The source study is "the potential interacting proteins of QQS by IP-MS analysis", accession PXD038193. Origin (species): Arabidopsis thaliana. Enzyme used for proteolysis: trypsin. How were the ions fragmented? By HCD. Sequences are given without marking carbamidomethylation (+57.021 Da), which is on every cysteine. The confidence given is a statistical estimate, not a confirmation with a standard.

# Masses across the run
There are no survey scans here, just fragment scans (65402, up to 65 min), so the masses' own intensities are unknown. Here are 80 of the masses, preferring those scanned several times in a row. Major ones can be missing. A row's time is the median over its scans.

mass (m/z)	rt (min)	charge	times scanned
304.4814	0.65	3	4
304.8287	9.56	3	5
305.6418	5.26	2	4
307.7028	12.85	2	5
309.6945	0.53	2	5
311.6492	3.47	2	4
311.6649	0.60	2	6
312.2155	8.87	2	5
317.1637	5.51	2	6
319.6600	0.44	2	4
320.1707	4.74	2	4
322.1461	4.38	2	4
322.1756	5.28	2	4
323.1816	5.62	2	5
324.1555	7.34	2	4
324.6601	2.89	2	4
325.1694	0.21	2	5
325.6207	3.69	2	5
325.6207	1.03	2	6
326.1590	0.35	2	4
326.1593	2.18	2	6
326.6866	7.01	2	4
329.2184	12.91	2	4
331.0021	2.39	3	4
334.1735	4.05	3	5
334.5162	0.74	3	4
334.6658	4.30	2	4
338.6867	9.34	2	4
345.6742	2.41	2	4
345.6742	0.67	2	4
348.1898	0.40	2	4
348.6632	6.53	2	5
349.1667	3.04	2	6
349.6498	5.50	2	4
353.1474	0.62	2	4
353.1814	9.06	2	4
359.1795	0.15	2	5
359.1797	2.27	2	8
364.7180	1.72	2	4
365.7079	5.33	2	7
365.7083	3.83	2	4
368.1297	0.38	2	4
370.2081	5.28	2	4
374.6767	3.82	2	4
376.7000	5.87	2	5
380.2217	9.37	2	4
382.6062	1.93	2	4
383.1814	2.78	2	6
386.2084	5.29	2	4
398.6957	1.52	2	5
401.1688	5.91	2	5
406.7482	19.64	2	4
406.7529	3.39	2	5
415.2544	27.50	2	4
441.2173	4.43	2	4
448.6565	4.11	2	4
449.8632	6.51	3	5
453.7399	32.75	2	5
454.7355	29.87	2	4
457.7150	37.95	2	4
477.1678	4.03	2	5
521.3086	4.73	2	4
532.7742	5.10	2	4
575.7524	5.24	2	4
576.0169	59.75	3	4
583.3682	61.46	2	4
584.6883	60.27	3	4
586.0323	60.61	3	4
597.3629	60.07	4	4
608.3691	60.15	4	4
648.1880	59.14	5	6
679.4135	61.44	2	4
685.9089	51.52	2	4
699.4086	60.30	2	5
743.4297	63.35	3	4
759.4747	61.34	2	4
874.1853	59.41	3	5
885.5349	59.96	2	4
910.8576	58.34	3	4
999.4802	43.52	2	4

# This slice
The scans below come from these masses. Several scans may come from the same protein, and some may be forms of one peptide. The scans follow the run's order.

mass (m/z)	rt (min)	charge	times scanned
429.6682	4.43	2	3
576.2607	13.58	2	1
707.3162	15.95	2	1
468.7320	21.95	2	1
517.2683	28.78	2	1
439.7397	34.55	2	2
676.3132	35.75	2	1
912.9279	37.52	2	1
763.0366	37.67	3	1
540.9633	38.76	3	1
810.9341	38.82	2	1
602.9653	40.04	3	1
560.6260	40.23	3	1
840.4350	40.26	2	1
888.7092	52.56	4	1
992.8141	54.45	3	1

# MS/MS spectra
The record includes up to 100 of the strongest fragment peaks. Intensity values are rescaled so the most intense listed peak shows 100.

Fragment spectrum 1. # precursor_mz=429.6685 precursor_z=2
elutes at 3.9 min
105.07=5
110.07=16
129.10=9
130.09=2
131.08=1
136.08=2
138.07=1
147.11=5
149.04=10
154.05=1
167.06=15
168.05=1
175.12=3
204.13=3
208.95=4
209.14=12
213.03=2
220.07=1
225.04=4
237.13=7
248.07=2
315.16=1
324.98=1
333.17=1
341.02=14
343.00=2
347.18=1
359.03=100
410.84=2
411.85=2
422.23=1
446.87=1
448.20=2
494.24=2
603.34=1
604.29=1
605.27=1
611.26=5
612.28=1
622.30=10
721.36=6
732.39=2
First choice: SCYDEGK
Probability: 0.90
Fragment ions: 129.10 y1-H2O | 611.26 y5 | 147.11 y1 | 204.13 y2 | 248.07 b2 | 130.09 y1-NH3 | 136.08 immonium Y | 448.20 y4 | 333.17 y3 | 315.16 y3-H2O | 220.07 a2

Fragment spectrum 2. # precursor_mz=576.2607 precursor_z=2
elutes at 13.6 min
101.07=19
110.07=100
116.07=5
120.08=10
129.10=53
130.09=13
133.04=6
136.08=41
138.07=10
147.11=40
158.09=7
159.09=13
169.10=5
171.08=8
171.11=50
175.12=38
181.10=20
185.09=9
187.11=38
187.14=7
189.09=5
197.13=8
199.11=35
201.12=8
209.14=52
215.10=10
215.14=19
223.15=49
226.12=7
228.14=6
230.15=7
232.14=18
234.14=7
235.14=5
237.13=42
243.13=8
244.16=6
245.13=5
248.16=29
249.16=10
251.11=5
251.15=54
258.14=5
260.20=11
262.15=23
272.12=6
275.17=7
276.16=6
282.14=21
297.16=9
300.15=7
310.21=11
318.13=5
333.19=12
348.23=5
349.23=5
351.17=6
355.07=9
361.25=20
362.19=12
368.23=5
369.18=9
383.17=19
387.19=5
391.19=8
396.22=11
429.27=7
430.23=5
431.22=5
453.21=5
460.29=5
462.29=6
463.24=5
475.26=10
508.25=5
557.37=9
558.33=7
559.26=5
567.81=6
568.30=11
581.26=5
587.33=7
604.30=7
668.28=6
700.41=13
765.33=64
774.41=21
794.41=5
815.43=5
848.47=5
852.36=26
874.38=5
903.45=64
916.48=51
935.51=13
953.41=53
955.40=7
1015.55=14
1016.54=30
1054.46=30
First choice: PTTSPCFEGR
Probability: 0.99
Fragment ions: 765.33 y6 | 953.41 y8 | 171.11 a2 | 175.12 y1 | 199.11 b2 | 1054.46 y9 | 852.36 y7 | 282.14 b3-H2O | 181.10 b2-H2O | 383.17 y6 2+ | 232.14 y2 | 120.08 immonium F | 369.18 b4-H2O | 300.15 b3 | 158.09 y1-NH3 | 133.04 immonium C(cam) | 668.28 y5 | 508.25 y4 | 387.19 b4

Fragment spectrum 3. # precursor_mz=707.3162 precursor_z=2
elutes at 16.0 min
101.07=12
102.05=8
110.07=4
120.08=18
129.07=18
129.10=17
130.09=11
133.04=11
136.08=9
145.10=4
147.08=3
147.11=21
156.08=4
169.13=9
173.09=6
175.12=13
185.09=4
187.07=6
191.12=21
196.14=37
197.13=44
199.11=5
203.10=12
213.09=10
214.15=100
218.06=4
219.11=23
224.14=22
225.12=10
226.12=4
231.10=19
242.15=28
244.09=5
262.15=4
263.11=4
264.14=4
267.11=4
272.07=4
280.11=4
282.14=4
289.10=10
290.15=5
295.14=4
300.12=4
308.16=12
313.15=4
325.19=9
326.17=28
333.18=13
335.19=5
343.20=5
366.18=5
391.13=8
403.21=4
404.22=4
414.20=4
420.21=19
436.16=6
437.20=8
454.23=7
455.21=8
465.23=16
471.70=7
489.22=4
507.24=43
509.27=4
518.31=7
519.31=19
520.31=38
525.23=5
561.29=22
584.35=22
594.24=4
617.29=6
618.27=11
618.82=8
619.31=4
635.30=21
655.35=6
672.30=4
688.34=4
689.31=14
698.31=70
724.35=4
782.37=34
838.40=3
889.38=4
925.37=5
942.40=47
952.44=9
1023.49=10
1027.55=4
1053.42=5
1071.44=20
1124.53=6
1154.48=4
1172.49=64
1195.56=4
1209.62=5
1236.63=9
First choice: QITECFQSSGEK
Probability: 0.99
Fragment ions: 214.15 a2 | 698.31 parent-H2O 2+ | 1172.49 y10 | 942.40 y8 | 507.24 y5 | 782.37 y7 | 242.15 b2 | 326.17 b3-NH3 | 224.14 b2-H2O | 147.11 y1 | 635.30 y6 | 1071.44 y9 | 420.21 y4 | 231.10 internal TE | 120.08 immonium F | 129.10 y1-H2O | 333.18 y3 | 203.10 internal TE-CO | 101.07 a1 | 130.09 y1-NH3 | 618.27 y6-NH3 | 133.04 immonium C(cam) | 213.09 internal TE-H2O | 225.12 b2-NH3 | 325.19 b3-H2O | 102.05 immonium E | 455.21 b4-NH3 | 391.13 internal TEC | 454.23 b4-H2O | 471.70 y8 2+ | 436.16 internal CFQ | 187.07 internal GE | 617.29 y6-H2O | 925.37 y8-NH3 | 1053.42 y9-H2O | 343.20 b3 | 1154.48 y10-H2O | 889.38 b7-H2O
Likely co-fragmented peptide: AFATANNYPESTK/2 at m/z 707.34, with 219.11 b2 | 290.15 b3 | 335.19 y3 | 561.29 y5 | 724.35 y6 | 838.40 y7 | 952.44 y8 | 1195.56 y11

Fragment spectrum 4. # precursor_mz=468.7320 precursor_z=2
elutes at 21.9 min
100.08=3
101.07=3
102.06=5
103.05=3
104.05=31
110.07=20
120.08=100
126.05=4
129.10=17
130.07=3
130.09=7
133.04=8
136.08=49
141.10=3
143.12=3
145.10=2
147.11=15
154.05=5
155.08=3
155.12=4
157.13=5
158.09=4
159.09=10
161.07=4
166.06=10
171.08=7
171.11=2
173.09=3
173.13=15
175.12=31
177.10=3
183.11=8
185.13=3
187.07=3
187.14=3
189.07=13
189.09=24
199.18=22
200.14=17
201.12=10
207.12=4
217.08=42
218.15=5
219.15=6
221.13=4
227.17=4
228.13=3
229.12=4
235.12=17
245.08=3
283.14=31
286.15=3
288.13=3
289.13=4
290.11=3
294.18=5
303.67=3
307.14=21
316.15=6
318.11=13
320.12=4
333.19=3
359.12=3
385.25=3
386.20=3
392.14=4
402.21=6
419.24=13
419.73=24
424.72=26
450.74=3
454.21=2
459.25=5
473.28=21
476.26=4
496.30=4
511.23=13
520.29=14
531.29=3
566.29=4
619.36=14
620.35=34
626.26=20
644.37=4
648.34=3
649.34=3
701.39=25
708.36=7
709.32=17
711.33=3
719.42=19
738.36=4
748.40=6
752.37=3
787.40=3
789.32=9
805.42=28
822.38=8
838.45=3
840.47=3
First choice: MGEVTPFR
Probability: 0.99
Fragment ions: 120.08 immonium F | 104.05 immonium M | 175.12 y1 | 805.42 y7 | 520.29 y4 | 619.36 y5 | 189.07 b2 | 318.11 b3 | 419.24 y3 | 402.21 y3-NH3 | 748.40 y6 | 102.06 immonium E | 158.09 y1-NH3 | 161.07 a2 | 290.11 a3

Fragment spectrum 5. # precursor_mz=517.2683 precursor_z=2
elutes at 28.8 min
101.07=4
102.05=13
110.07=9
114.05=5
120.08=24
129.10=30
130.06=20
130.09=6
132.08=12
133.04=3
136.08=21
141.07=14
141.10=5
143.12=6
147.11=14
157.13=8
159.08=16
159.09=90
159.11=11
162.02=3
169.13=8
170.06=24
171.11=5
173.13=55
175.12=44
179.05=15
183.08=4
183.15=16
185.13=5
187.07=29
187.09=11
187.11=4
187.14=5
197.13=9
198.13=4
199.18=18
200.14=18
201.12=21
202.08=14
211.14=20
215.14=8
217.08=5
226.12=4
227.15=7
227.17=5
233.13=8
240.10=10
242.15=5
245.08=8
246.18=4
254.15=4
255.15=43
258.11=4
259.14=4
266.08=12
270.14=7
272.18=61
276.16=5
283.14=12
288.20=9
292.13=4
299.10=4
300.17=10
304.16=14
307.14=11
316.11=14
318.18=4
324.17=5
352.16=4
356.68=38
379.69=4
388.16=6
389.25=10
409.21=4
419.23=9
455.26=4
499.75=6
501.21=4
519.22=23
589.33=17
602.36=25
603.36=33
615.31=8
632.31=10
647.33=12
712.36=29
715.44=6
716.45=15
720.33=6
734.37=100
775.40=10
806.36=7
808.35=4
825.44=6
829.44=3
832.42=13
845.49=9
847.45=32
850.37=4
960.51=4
First choice: WLSEELTR
Probability: 0.99
Fragment ions: 734.37 y6 | 159.09 immonium W | 272.18 a2 | 175.12 y1 | 847.45 y7 | 102.05 immonium E | 647.33 y5 | 300.17 b2 | 389.25 y3 | 276.16 y2 | 324.17 y5 2+ | 259.14 y2-NH3 | 829.44 y7-H2O

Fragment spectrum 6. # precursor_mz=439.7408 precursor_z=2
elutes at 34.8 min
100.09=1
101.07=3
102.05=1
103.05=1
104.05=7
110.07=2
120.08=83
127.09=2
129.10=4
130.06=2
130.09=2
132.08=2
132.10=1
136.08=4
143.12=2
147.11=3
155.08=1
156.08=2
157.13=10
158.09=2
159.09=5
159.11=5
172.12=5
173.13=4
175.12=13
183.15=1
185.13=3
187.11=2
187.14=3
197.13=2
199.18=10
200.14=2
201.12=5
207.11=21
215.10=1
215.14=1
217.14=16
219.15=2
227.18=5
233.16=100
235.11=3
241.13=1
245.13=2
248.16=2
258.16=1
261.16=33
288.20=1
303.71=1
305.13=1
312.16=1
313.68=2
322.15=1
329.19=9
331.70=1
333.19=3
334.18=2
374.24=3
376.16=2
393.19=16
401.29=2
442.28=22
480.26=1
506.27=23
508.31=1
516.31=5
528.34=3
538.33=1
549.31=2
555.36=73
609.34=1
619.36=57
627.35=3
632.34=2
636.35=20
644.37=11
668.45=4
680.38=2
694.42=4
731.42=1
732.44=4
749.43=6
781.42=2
First choice: not identified

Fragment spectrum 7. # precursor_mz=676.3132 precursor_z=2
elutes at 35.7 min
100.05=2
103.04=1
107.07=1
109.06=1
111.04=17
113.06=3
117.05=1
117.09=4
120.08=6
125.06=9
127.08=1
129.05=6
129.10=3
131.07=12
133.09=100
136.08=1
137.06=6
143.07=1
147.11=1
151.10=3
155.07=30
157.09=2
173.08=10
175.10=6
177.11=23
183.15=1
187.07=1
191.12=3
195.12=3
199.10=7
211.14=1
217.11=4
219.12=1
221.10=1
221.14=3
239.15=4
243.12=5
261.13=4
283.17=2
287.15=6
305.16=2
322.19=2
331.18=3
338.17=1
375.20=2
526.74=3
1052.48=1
First choice: EGLPLM[Oxidation]EEDFR
Probability: 0.90
Fragment ions: 120.08 immonium F | 526.74 y8 2+ | 322.19 y2 | 305.16 y2-NH3 | 1052.48 y8 | 187.07 b2

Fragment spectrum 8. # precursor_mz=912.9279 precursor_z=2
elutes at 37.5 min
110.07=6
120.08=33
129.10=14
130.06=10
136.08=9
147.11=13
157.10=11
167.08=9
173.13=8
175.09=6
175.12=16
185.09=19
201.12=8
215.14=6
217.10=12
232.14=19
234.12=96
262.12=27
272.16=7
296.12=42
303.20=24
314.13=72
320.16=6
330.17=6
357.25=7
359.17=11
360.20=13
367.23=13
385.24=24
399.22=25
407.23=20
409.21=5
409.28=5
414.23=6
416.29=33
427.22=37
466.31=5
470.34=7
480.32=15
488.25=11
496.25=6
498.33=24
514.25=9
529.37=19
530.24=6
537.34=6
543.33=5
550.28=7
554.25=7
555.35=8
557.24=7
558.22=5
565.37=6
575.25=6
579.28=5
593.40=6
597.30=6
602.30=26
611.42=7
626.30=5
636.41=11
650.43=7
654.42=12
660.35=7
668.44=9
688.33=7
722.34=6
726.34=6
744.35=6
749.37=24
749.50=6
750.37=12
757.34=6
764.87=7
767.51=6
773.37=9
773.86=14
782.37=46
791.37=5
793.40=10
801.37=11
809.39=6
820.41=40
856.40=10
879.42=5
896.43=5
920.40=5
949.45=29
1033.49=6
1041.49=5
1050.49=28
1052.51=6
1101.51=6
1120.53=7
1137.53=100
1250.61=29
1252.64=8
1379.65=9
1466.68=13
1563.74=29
First choice: NFPSEISTEAFNQQGR
Probability: 0.99
Fragment ions: 1137.53 y10 | 234.12 a2 | 314.13 internal PSE | 782.37 y14 2+ | 296.12 internal PSE-H2O | 820.41 y7 | 427.22 internal PSEI | 120.08 immonium F | 1250.61 y11 | 949.45 y8 | 1563.74 y14 | 1050.49 y9 | 262.12 b2 | 602.30 y5 | 749.37 y6 | 185.09 internal PS | 232.14 y2 | 175.12 y1 | 773.86 y14-NH3 2+ | 1466.68 y13 | 360.20 y3 | 488.25 y4 | 157.10 internal PS-CO | 359.17 b3 | 167.08 internal PS-H2O | 514.25 internal PSEIS | 1379.65 y12 | 173.13 internal IS-CO | 201.12 internal IS | 557.24 b5-H2O | 688.33 b6 | 330.17 internal SEI

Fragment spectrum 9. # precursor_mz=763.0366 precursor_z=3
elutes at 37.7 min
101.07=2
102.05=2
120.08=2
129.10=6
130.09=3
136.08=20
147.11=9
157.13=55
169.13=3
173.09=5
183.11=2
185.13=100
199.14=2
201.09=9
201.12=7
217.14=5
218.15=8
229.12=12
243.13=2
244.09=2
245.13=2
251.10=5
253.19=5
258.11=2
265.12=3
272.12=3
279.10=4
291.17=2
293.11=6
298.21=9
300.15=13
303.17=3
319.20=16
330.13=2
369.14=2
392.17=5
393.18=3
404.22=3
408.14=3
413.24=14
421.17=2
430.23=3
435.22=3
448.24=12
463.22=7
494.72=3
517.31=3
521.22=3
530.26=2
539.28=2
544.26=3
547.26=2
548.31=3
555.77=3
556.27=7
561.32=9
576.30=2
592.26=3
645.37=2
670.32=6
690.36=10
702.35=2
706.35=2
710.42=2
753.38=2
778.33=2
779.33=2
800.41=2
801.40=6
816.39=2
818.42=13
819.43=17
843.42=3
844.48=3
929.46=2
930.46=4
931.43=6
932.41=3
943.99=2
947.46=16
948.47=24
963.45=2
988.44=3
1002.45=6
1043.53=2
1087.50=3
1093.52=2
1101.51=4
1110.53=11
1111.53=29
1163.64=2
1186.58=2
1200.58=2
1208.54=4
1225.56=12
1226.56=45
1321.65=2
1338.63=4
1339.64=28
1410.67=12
First choice: LMENEKNEVVVADNYFTGSK
Probability: 0.99
Fragment ions: 1339.64 b12-NH3 | 948.47 y17-H2O 2+ | 136.08 immonium Y | 1410.67 y13-H2O | 147.11 y1 | 298.21 internal VVV | 129.10 y1-H2O | 670.32 b12-NH3 2+ | 931.43 y8 | 1002.45 y9 | 217.14 a2 | 1101.51 y10 | 1087.50 b9 | 130.09 y1-NH3 | 988.44 b8 | 544.26 b9 2+ | 494.72 b8 2+ | 816.39 y7 | 539.28 y5 | 102.05 immonium E | 245.13 b2 | 291.17 y3 | 706.35 y13-NH3 2+ | 702.35 y6 | 120.08 immonium F | 1186.58 b10 | 1200.58 y11

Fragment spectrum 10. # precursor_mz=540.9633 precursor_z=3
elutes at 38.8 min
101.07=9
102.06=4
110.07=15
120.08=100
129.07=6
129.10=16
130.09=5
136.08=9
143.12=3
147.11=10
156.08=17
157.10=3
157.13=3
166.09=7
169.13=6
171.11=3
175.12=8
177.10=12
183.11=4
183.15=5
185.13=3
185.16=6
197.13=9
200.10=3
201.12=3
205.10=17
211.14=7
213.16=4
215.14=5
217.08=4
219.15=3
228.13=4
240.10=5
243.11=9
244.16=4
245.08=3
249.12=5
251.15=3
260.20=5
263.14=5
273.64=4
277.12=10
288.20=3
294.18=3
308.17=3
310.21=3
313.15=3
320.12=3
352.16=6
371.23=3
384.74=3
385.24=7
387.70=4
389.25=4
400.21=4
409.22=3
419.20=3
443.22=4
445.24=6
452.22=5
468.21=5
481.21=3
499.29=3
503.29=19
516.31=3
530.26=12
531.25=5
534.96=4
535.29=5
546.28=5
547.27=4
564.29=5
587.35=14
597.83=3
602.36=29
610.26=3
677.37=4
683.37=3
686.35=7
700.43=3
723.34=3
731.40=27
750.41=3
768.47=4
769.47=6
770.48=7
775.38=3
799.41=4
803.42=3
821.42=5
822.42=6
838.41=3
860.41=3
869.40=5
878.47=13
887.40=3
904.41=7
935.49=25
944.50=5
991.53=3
First choice: QQGIHIDEIAQQLK
Probability: 0.99
Fragment ions: 129.10 y1-H2O | 110.07 immonium H | 587.35 y5 | 147.11 y1 | 101.07 a1 | 904.41 b8-NH3 | 564.29 b5 | 240.10 b2-NH3 | 130.09 y1-NH3 | 546.28 b5-H2O | 260.20 y2 | 452.22 b8-H2O 2+ | 535.29 parent-NH3 3+ | 944.50 y8 | 273.64 b5-H2O 2+ | 547.27 b5-NH3 | 534.96 parent-H2O 3+ | 102.06 immonium E | 387.70 b7-H2O 2+ | 677.37 b6 | 499.29 y4-NH3 | 775.38 b7-NH3 | 597.83 y10 2+ | 294.18 y5 2+ | 700.43 y6 | 409.22 b4-H2O | 516.31 y4 | 371.23 y3-NH3

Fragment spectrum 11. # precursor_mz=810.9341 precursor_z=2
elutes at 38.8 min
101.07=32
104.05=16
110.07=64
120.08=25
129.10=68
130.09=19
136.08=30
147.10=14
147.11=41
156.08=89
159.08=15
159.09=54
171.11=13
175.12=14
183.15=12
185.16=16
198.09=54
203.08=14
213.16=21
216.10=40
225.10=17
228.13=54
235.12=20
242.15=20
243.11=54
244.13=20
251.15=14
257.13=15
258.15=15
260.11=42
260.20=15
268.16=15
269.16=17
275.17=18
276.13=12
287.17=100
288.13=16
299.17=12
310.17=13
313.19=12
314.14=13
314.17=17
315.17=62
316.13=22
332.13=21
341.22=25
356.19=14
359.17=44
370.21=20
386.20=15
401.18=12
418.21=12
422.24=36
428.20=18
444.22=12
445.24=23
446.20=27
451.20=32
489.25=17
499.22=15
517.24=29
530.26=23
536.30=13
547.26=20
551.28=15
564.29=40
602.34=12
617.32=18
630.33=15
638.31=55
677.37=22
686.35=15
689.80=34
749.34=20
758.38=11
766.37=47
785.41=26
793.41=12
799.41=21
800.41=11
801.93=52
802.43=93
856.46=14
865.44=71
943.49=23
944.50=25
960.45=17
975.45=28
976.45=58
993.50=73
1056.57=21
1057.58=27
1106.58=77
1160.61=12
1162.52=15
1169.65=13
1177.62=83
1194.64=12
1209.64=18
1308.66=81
Same neutral mass as scan 10, in a different charge state and at about the same time. Shared peaks include scan 10's b5, b6, y1, y2 and y8.
First choice: QQGIHIDEIAQQLK
Probability: 0.90
Fragment ions: 802.43 parent-NH3 2+ | 1177.62 y10-NH3 | 129.10 y1-H2O | 110.07 immonium H | 801.93 parent-H2O 2+ | 147.11 y1 | 564.29 b5 | 101.07 a1 | 1057.58 y9 | 944.50 y8 | 677.37 b6 | 370.21 internal QQL | 547.26 b5-NH3 | 130.09 y1-NH3 | 617.32 b11 2+ | 314.17 internal EIA | 257.13 b2 | 260.20 y2 | 314.14 b3 | 313.19 internal IAQ | 1194.64 y10 | 299.17 internal QGI

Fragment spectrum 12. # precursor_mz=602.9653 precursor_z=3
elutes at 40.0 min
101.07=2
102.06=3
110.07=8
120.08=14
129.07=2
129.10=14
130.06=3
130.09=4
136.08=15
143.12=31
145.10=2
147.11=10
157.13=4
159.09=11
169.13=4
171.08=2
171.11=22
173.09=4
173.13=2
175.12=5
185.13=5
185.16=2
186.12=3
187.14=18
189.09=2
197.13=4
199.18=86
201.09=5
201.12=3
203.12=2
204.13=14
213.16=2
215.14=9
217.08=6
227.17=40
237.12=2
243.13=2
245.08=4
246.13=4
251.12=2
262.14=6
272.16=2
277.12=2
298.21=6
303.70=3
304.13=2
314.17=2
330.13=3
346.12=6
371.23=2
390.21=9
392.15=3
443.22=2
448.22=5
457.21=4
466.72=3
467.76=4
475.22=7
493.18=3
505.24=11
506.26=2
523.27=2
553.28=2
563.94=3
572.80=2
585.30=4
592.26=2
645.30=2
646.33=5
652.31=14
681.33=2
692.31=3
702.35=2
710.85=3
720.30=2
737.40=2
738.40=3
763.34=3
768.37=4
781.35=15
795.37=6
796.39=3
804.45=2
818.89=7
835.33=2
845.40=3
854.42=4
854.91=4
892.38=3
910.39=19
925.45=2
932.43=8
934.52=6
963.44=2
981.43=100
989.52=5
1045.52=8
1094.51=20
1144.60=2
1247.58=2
First choice: VATDEFVLHNQYWGK
Probability: 0.99
Fragment ions: 143.12 a2 | 171.11 b2 | 136.08 immonium Y | 120.08 immonium F | 129.10 y1-H2O | 204.13 y2 | 159.09 immonium W | 147.11 y1 | 390.21 y3 | 932.43 y7 | 110.07 immonium H | 1045.52 y8 | 818.89 y13 2+ | 795.37 y6 | 346.12 internal TDE | 646.33 y10 2+ | 130.09 y1-NH3 | 854.42 y14 2+ | 768.37 y12 2+ | 845.40 y14-H2O 2+ | 710.85 y11 2+ | 466.72 y7 2+ | 102.06 immonium E | 186.12 y2-H2O | 392.15 internal DEF | 553.28 y4 | 523.27 y8 2+ | 572.80 y9 2+ | 1144.60 y9 | 645.30 b6-H2O | 272.16 b3 | 702.35 y11-NH3 2+ | 101.07 immonium Q | 681.33 y5

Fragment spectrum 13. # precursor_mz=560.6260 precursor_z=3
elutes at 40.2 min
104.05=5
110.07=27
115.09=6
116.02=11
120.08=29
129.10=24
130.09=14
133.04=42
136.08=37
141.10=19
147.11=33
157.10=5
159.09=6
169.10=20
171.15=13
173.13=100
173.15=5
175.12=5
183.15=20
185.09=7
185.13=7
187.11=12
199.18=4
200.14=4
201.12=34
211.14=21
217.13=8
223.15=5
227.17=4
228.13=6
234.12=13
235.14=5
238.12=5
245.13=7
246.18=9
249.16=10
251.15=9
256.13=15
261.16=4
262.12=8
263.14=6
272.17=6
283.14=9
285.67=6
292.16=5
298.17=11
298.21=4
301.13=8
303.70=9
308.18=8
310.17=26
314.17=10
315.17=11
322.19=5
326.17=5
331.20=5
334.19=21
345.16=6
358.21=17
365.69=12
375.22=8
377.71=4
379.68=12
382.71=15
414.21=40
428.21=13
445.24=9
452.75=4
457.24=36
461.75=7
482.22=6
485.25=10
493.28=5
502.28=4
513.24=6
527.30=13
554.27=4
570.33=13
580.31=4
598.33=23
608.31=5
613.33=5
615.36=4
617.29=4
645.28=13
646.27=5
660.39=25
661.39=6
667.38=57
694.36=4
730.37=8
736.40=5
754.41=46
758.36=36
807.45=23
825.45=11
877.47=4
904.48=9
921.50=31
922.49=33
First choice: IYHLACPASPIFYK
Probability: 0.99
Fragment ions: 667.38 y5 | 754.41 y6 | 133.04 immonium C(cam) | 414.21 b3 | 136.08 immonium Y | 457.24 y3 | 758.36 b6 | 147.11 y1 | 922.49 y8 | 120.08 immonium F | 110.07 immonium H | 310.17 y2 | 129.10 y1-H2O | 598.33 b5 | 211.14 internal PI | 334.19 y5 2+ | 169.10 internal PA | 183.15 internal PI-CO | 141.10 internal PA-CO | 358.21 internal PIF | 256.13 internal PAS | 130.09 y1-NH3 | 570.33 y4 | 428.21 b7 2+ | 527.30 b4 | 379.68 b6 2+ | 298.17 internal SPI | 825.45 y7 | 485.25 internal YHLA | 249.16 a2 | 251.15 internal HL | 445.24 internal SPIF | 301.13 internal YH | 730.37 a6 | 461.75 y8 2+ | 185.13 internal LA | 185.09 internal SP | 345.16 internal LAC | 482.22 internal HLAC | 613.33 internal PASPIF | 322.19 internal HLA | 736.40 y6-H2O | 157.10 internal SP-CO | 238.12 internal PAS-H2O | 223.15 internal HL-CO | 452.75 y8-H2O 2+ | 377.71 y6 2+ | 261.16 internal IF

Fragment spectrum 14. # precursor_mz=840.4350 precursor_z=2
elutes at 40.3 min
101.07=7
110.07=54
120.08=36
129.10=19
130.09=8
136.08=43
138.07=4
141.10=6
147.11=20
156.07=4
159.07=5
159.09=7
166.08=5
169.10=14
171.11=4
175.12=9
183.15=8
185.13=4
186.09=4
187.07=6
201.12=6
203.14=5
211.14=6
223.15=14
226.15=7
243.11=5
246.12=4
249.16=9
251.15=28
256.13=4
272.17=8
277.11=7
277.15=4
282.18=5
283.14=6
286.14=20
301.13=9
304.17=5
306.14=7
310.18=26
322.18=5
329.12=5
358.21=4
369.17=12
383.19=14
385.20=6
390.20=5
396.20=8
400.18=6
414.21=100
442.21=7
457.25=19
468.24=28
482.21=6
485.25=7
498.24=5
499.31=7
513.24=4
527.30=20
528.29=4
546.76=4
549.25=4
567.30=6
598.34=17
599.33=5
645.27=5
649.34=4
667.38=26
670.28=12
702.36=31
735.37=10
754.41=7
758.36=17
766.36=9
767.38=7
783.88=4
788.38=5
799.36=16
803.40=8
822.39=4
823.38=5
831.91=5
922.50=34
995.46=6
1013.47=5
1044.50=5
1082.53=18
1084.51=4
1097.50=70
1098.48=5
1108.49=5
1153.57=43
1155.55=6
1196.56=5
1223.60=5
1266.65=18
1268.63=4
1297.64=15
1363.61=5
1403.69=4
Same neutral mass as scan 13, at another charge and at about the same time. Shared peaks include scan 13's b5, b6, y1, y2, y3, y5, y6 and y8.
First choice: IYHLACPASPIFYK
Probability: 0.99
Fragment ions: 414.21 b3 | 110.07 immonium H | 136.08 immonium Y | 1153.57 y10 | 120.08 immonium F | 922.50 y8 | 702.36 y12 2+ | 251.15 internal HL | 310.18 y2 | 667.38 y5 | 147.11 y1 | 527.30 b4 | 457.25 y3 | 129.10 y1-H2O | 1082.53 y9 | 1266.65 y11 | 598.34 b5 | 758.36 b6 | 169.10 internal PA | 223.15 internal HL-CO | 301.13 internal YH | 249.16 a2 | 396.20 b3-H2O | 130.09 y1-NH3 | 183.15 internal PI-CO | 485.25 internal YHLA | 754.41 y6 | 442.21 internal LACP | 767.38 b13 2+ | 211.14 internal PI | 141.10 internal PA-CO | 995.46 b9-H2O | 159.07 internal AS | 1013.47 b9 | 831.91 parent-NH3 2+ | 498.24 b9-H2O 2+ | 185.13 internal LA | 546.76 b10-H2O 2+ | 1403.69 y12 | 256.13 internal PAS | 277.15 b2

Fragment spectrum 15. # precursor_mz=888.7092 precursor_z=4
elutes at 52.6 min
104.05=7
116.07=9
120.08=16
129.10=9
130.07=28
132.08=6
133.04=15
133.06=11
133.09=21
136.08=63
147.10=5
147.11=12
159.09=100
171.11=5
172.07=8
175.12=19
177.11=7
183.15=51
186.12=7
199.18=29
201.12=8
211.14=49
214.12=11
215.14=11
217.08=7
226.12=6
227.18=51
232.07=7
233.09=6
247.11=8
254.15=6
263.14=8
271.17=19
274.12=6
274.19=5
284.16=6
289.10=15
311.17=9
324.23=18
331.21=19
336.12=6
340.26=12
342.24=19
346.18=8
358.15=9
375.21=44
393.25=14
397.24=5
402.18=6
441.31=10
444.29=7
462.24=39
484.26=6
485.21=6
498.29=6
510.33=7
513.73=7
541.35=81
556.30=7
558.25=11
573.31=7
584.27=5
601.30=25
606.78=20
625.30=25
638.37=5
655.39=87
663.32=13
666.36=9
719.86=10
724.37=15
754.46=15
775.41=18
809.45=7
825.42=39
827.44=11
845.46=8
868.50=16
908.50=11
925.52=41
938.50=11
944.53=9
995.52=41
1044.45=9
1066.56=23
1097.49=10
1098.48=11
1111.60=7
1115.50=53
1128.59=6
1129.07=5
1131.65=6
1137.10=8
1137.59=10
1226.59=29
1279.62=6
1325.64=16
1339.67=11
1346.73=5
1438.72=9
First choice: ILLTSTSEVYGDPLIHPQPESYWGNVNPIGVR
Probability: 0.99
Fragment ions: 159.09 immonium W | 655.39 y6 | 541.35 y5 | 136.08 immonium Y | 227.18 b2 | 925.52 y9 | 199.18 a2 | 331.21 y3 | 175.12 y1 | 271.17 y5 2+ | 324.23 internal PLI | 868.50 y8 | 340.26 b3 | 908.50 y9-NH3 | 441.31 b4 | 311.17 internal VNP | 358.15 internal WGN | 944.53 b9 | 845.46 b8 | 1137.10 y20 2+ | 1111.60 y10 | 444.29 y4 | 556.30 y10 2+ | 510.33 b5-H2O | 336.12 internal YGD | 1128.59 y20-NH3 2+ | 274.19 y2

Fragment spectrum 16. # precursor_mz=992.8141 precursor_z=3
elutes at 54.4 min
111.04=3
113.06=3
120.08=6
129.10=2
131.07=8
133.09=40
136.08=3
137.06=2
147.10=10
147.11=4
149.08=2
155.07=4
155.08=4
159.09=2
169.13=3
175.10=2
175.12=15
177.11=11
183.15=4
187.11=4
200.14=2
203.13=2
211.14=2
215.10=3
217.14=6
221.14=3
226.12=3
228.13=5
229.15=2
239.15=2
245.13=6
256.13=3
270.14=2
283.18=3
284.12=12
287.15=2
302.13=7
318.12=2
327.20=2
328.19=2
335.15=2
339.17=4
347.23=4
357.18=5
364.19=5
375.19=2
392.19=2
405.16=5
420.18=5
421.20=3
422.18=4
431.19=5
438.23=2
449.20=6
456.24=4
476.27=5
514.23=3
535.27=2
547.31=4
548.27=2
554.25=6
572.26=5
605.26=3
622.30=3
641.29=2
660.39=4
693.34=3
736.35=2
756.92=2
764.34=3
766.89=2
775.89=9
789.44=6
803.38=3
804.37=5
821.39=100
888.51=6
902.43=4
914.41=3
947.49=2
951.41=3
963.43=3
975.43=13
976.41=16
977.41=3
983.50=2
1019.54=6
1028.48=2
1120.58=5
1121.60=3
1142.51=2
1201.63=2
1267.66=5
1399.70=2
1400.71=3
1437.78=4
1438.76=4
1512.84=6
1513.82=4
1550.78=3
First choice: LMEGNDTGPINIGNPGEFTMVELAETVK
Probability: 0.99
Fragment ions: 775.89 y14 2+ | 245.13 b2 | 217.14 a2 | 120.08 immonium F | 1019.54 y9 | 888.51 y8 | 789.44 y7 | 431.19 b4 | 1120.58 y10 | 1267.66 y11 | 476.27 y4 | 547.31 y5 | 147.11 y1 | 660.39 y6 | 347.23 y3 | 1550.78 y14 | 766.89 y14-H2O 2+ | 1028.48 b10 | 129.10 y1-H2O | 1142.51 b11 | 229.15 y2-NH3

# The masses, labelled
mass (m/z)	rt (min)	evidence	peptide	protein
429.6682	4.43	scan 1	SCYDEGK	UXS3 (or a close relative)
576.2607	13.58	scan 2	PTTSPCFEGR	PAP13
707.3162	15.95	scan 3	QITECFQSSGEK	RPA2A
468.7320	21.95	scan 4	MGEVTPFR	PAP26
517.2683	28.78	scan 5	WLSEELTR	PAP26
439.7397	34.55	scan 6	unknown	-
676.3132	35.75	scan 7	EGLPLM[Oxidation]EEDFR	UXS3 (or a close relative)
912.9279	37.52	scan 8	NFPSEISTEAFNQQGR	hypothetical protein (A0A178VZS0)
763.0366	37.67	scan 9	LMENEKNEVVVADNYFTGSK	UXS3
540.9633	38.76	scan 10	QQGIHIDEIAQQLK	RPA2A
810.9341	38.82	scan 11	QQGIHIDEIAQQLK	RPA2A
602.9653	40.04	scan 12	VATDEFVLHNQYWGK	PAP26
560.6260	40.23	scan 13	IYHLACPASPIFYK	UXS3 (or a close relative)
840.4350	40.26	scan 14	IYHLACPASPIFYK	UXS3 (or a close relative)
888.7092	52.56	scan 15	ILLTSTSEVYGDPLIHPQPESYWGNVNPIGVR	UXS3 (or a close relative)
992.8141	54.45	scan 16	LMEGNDTGPINIGNPGEFTMVELAETVK	UXS3

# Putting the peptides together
- Scans 1, 7, 9, 13, 14, 15 and 16: 6 peptides of UDP-glucuronic acid decarboxylase 3 (UXS3, Q9FIE8). These scans cover residues 49-68, 98-111, 139-177, 254-281 and 324-334 of its 342 residues. 4 of the peptides could also come from a close relative.
- Scans 3, 10 and 11: 2 peptides of Replication protein A 32 kDa subunit A (RPA2A, Q9ZQ19). These scans cover residues 49-60 and 233-246 of its 279 residues.
- Scans 4, 5 and 12: 3 peptides of Bifunctional purple acid phosphatase 26 (PAP26, Q949Y3). These scans cover residues 236-243, 291-298 and 439-453 of its 475 residues.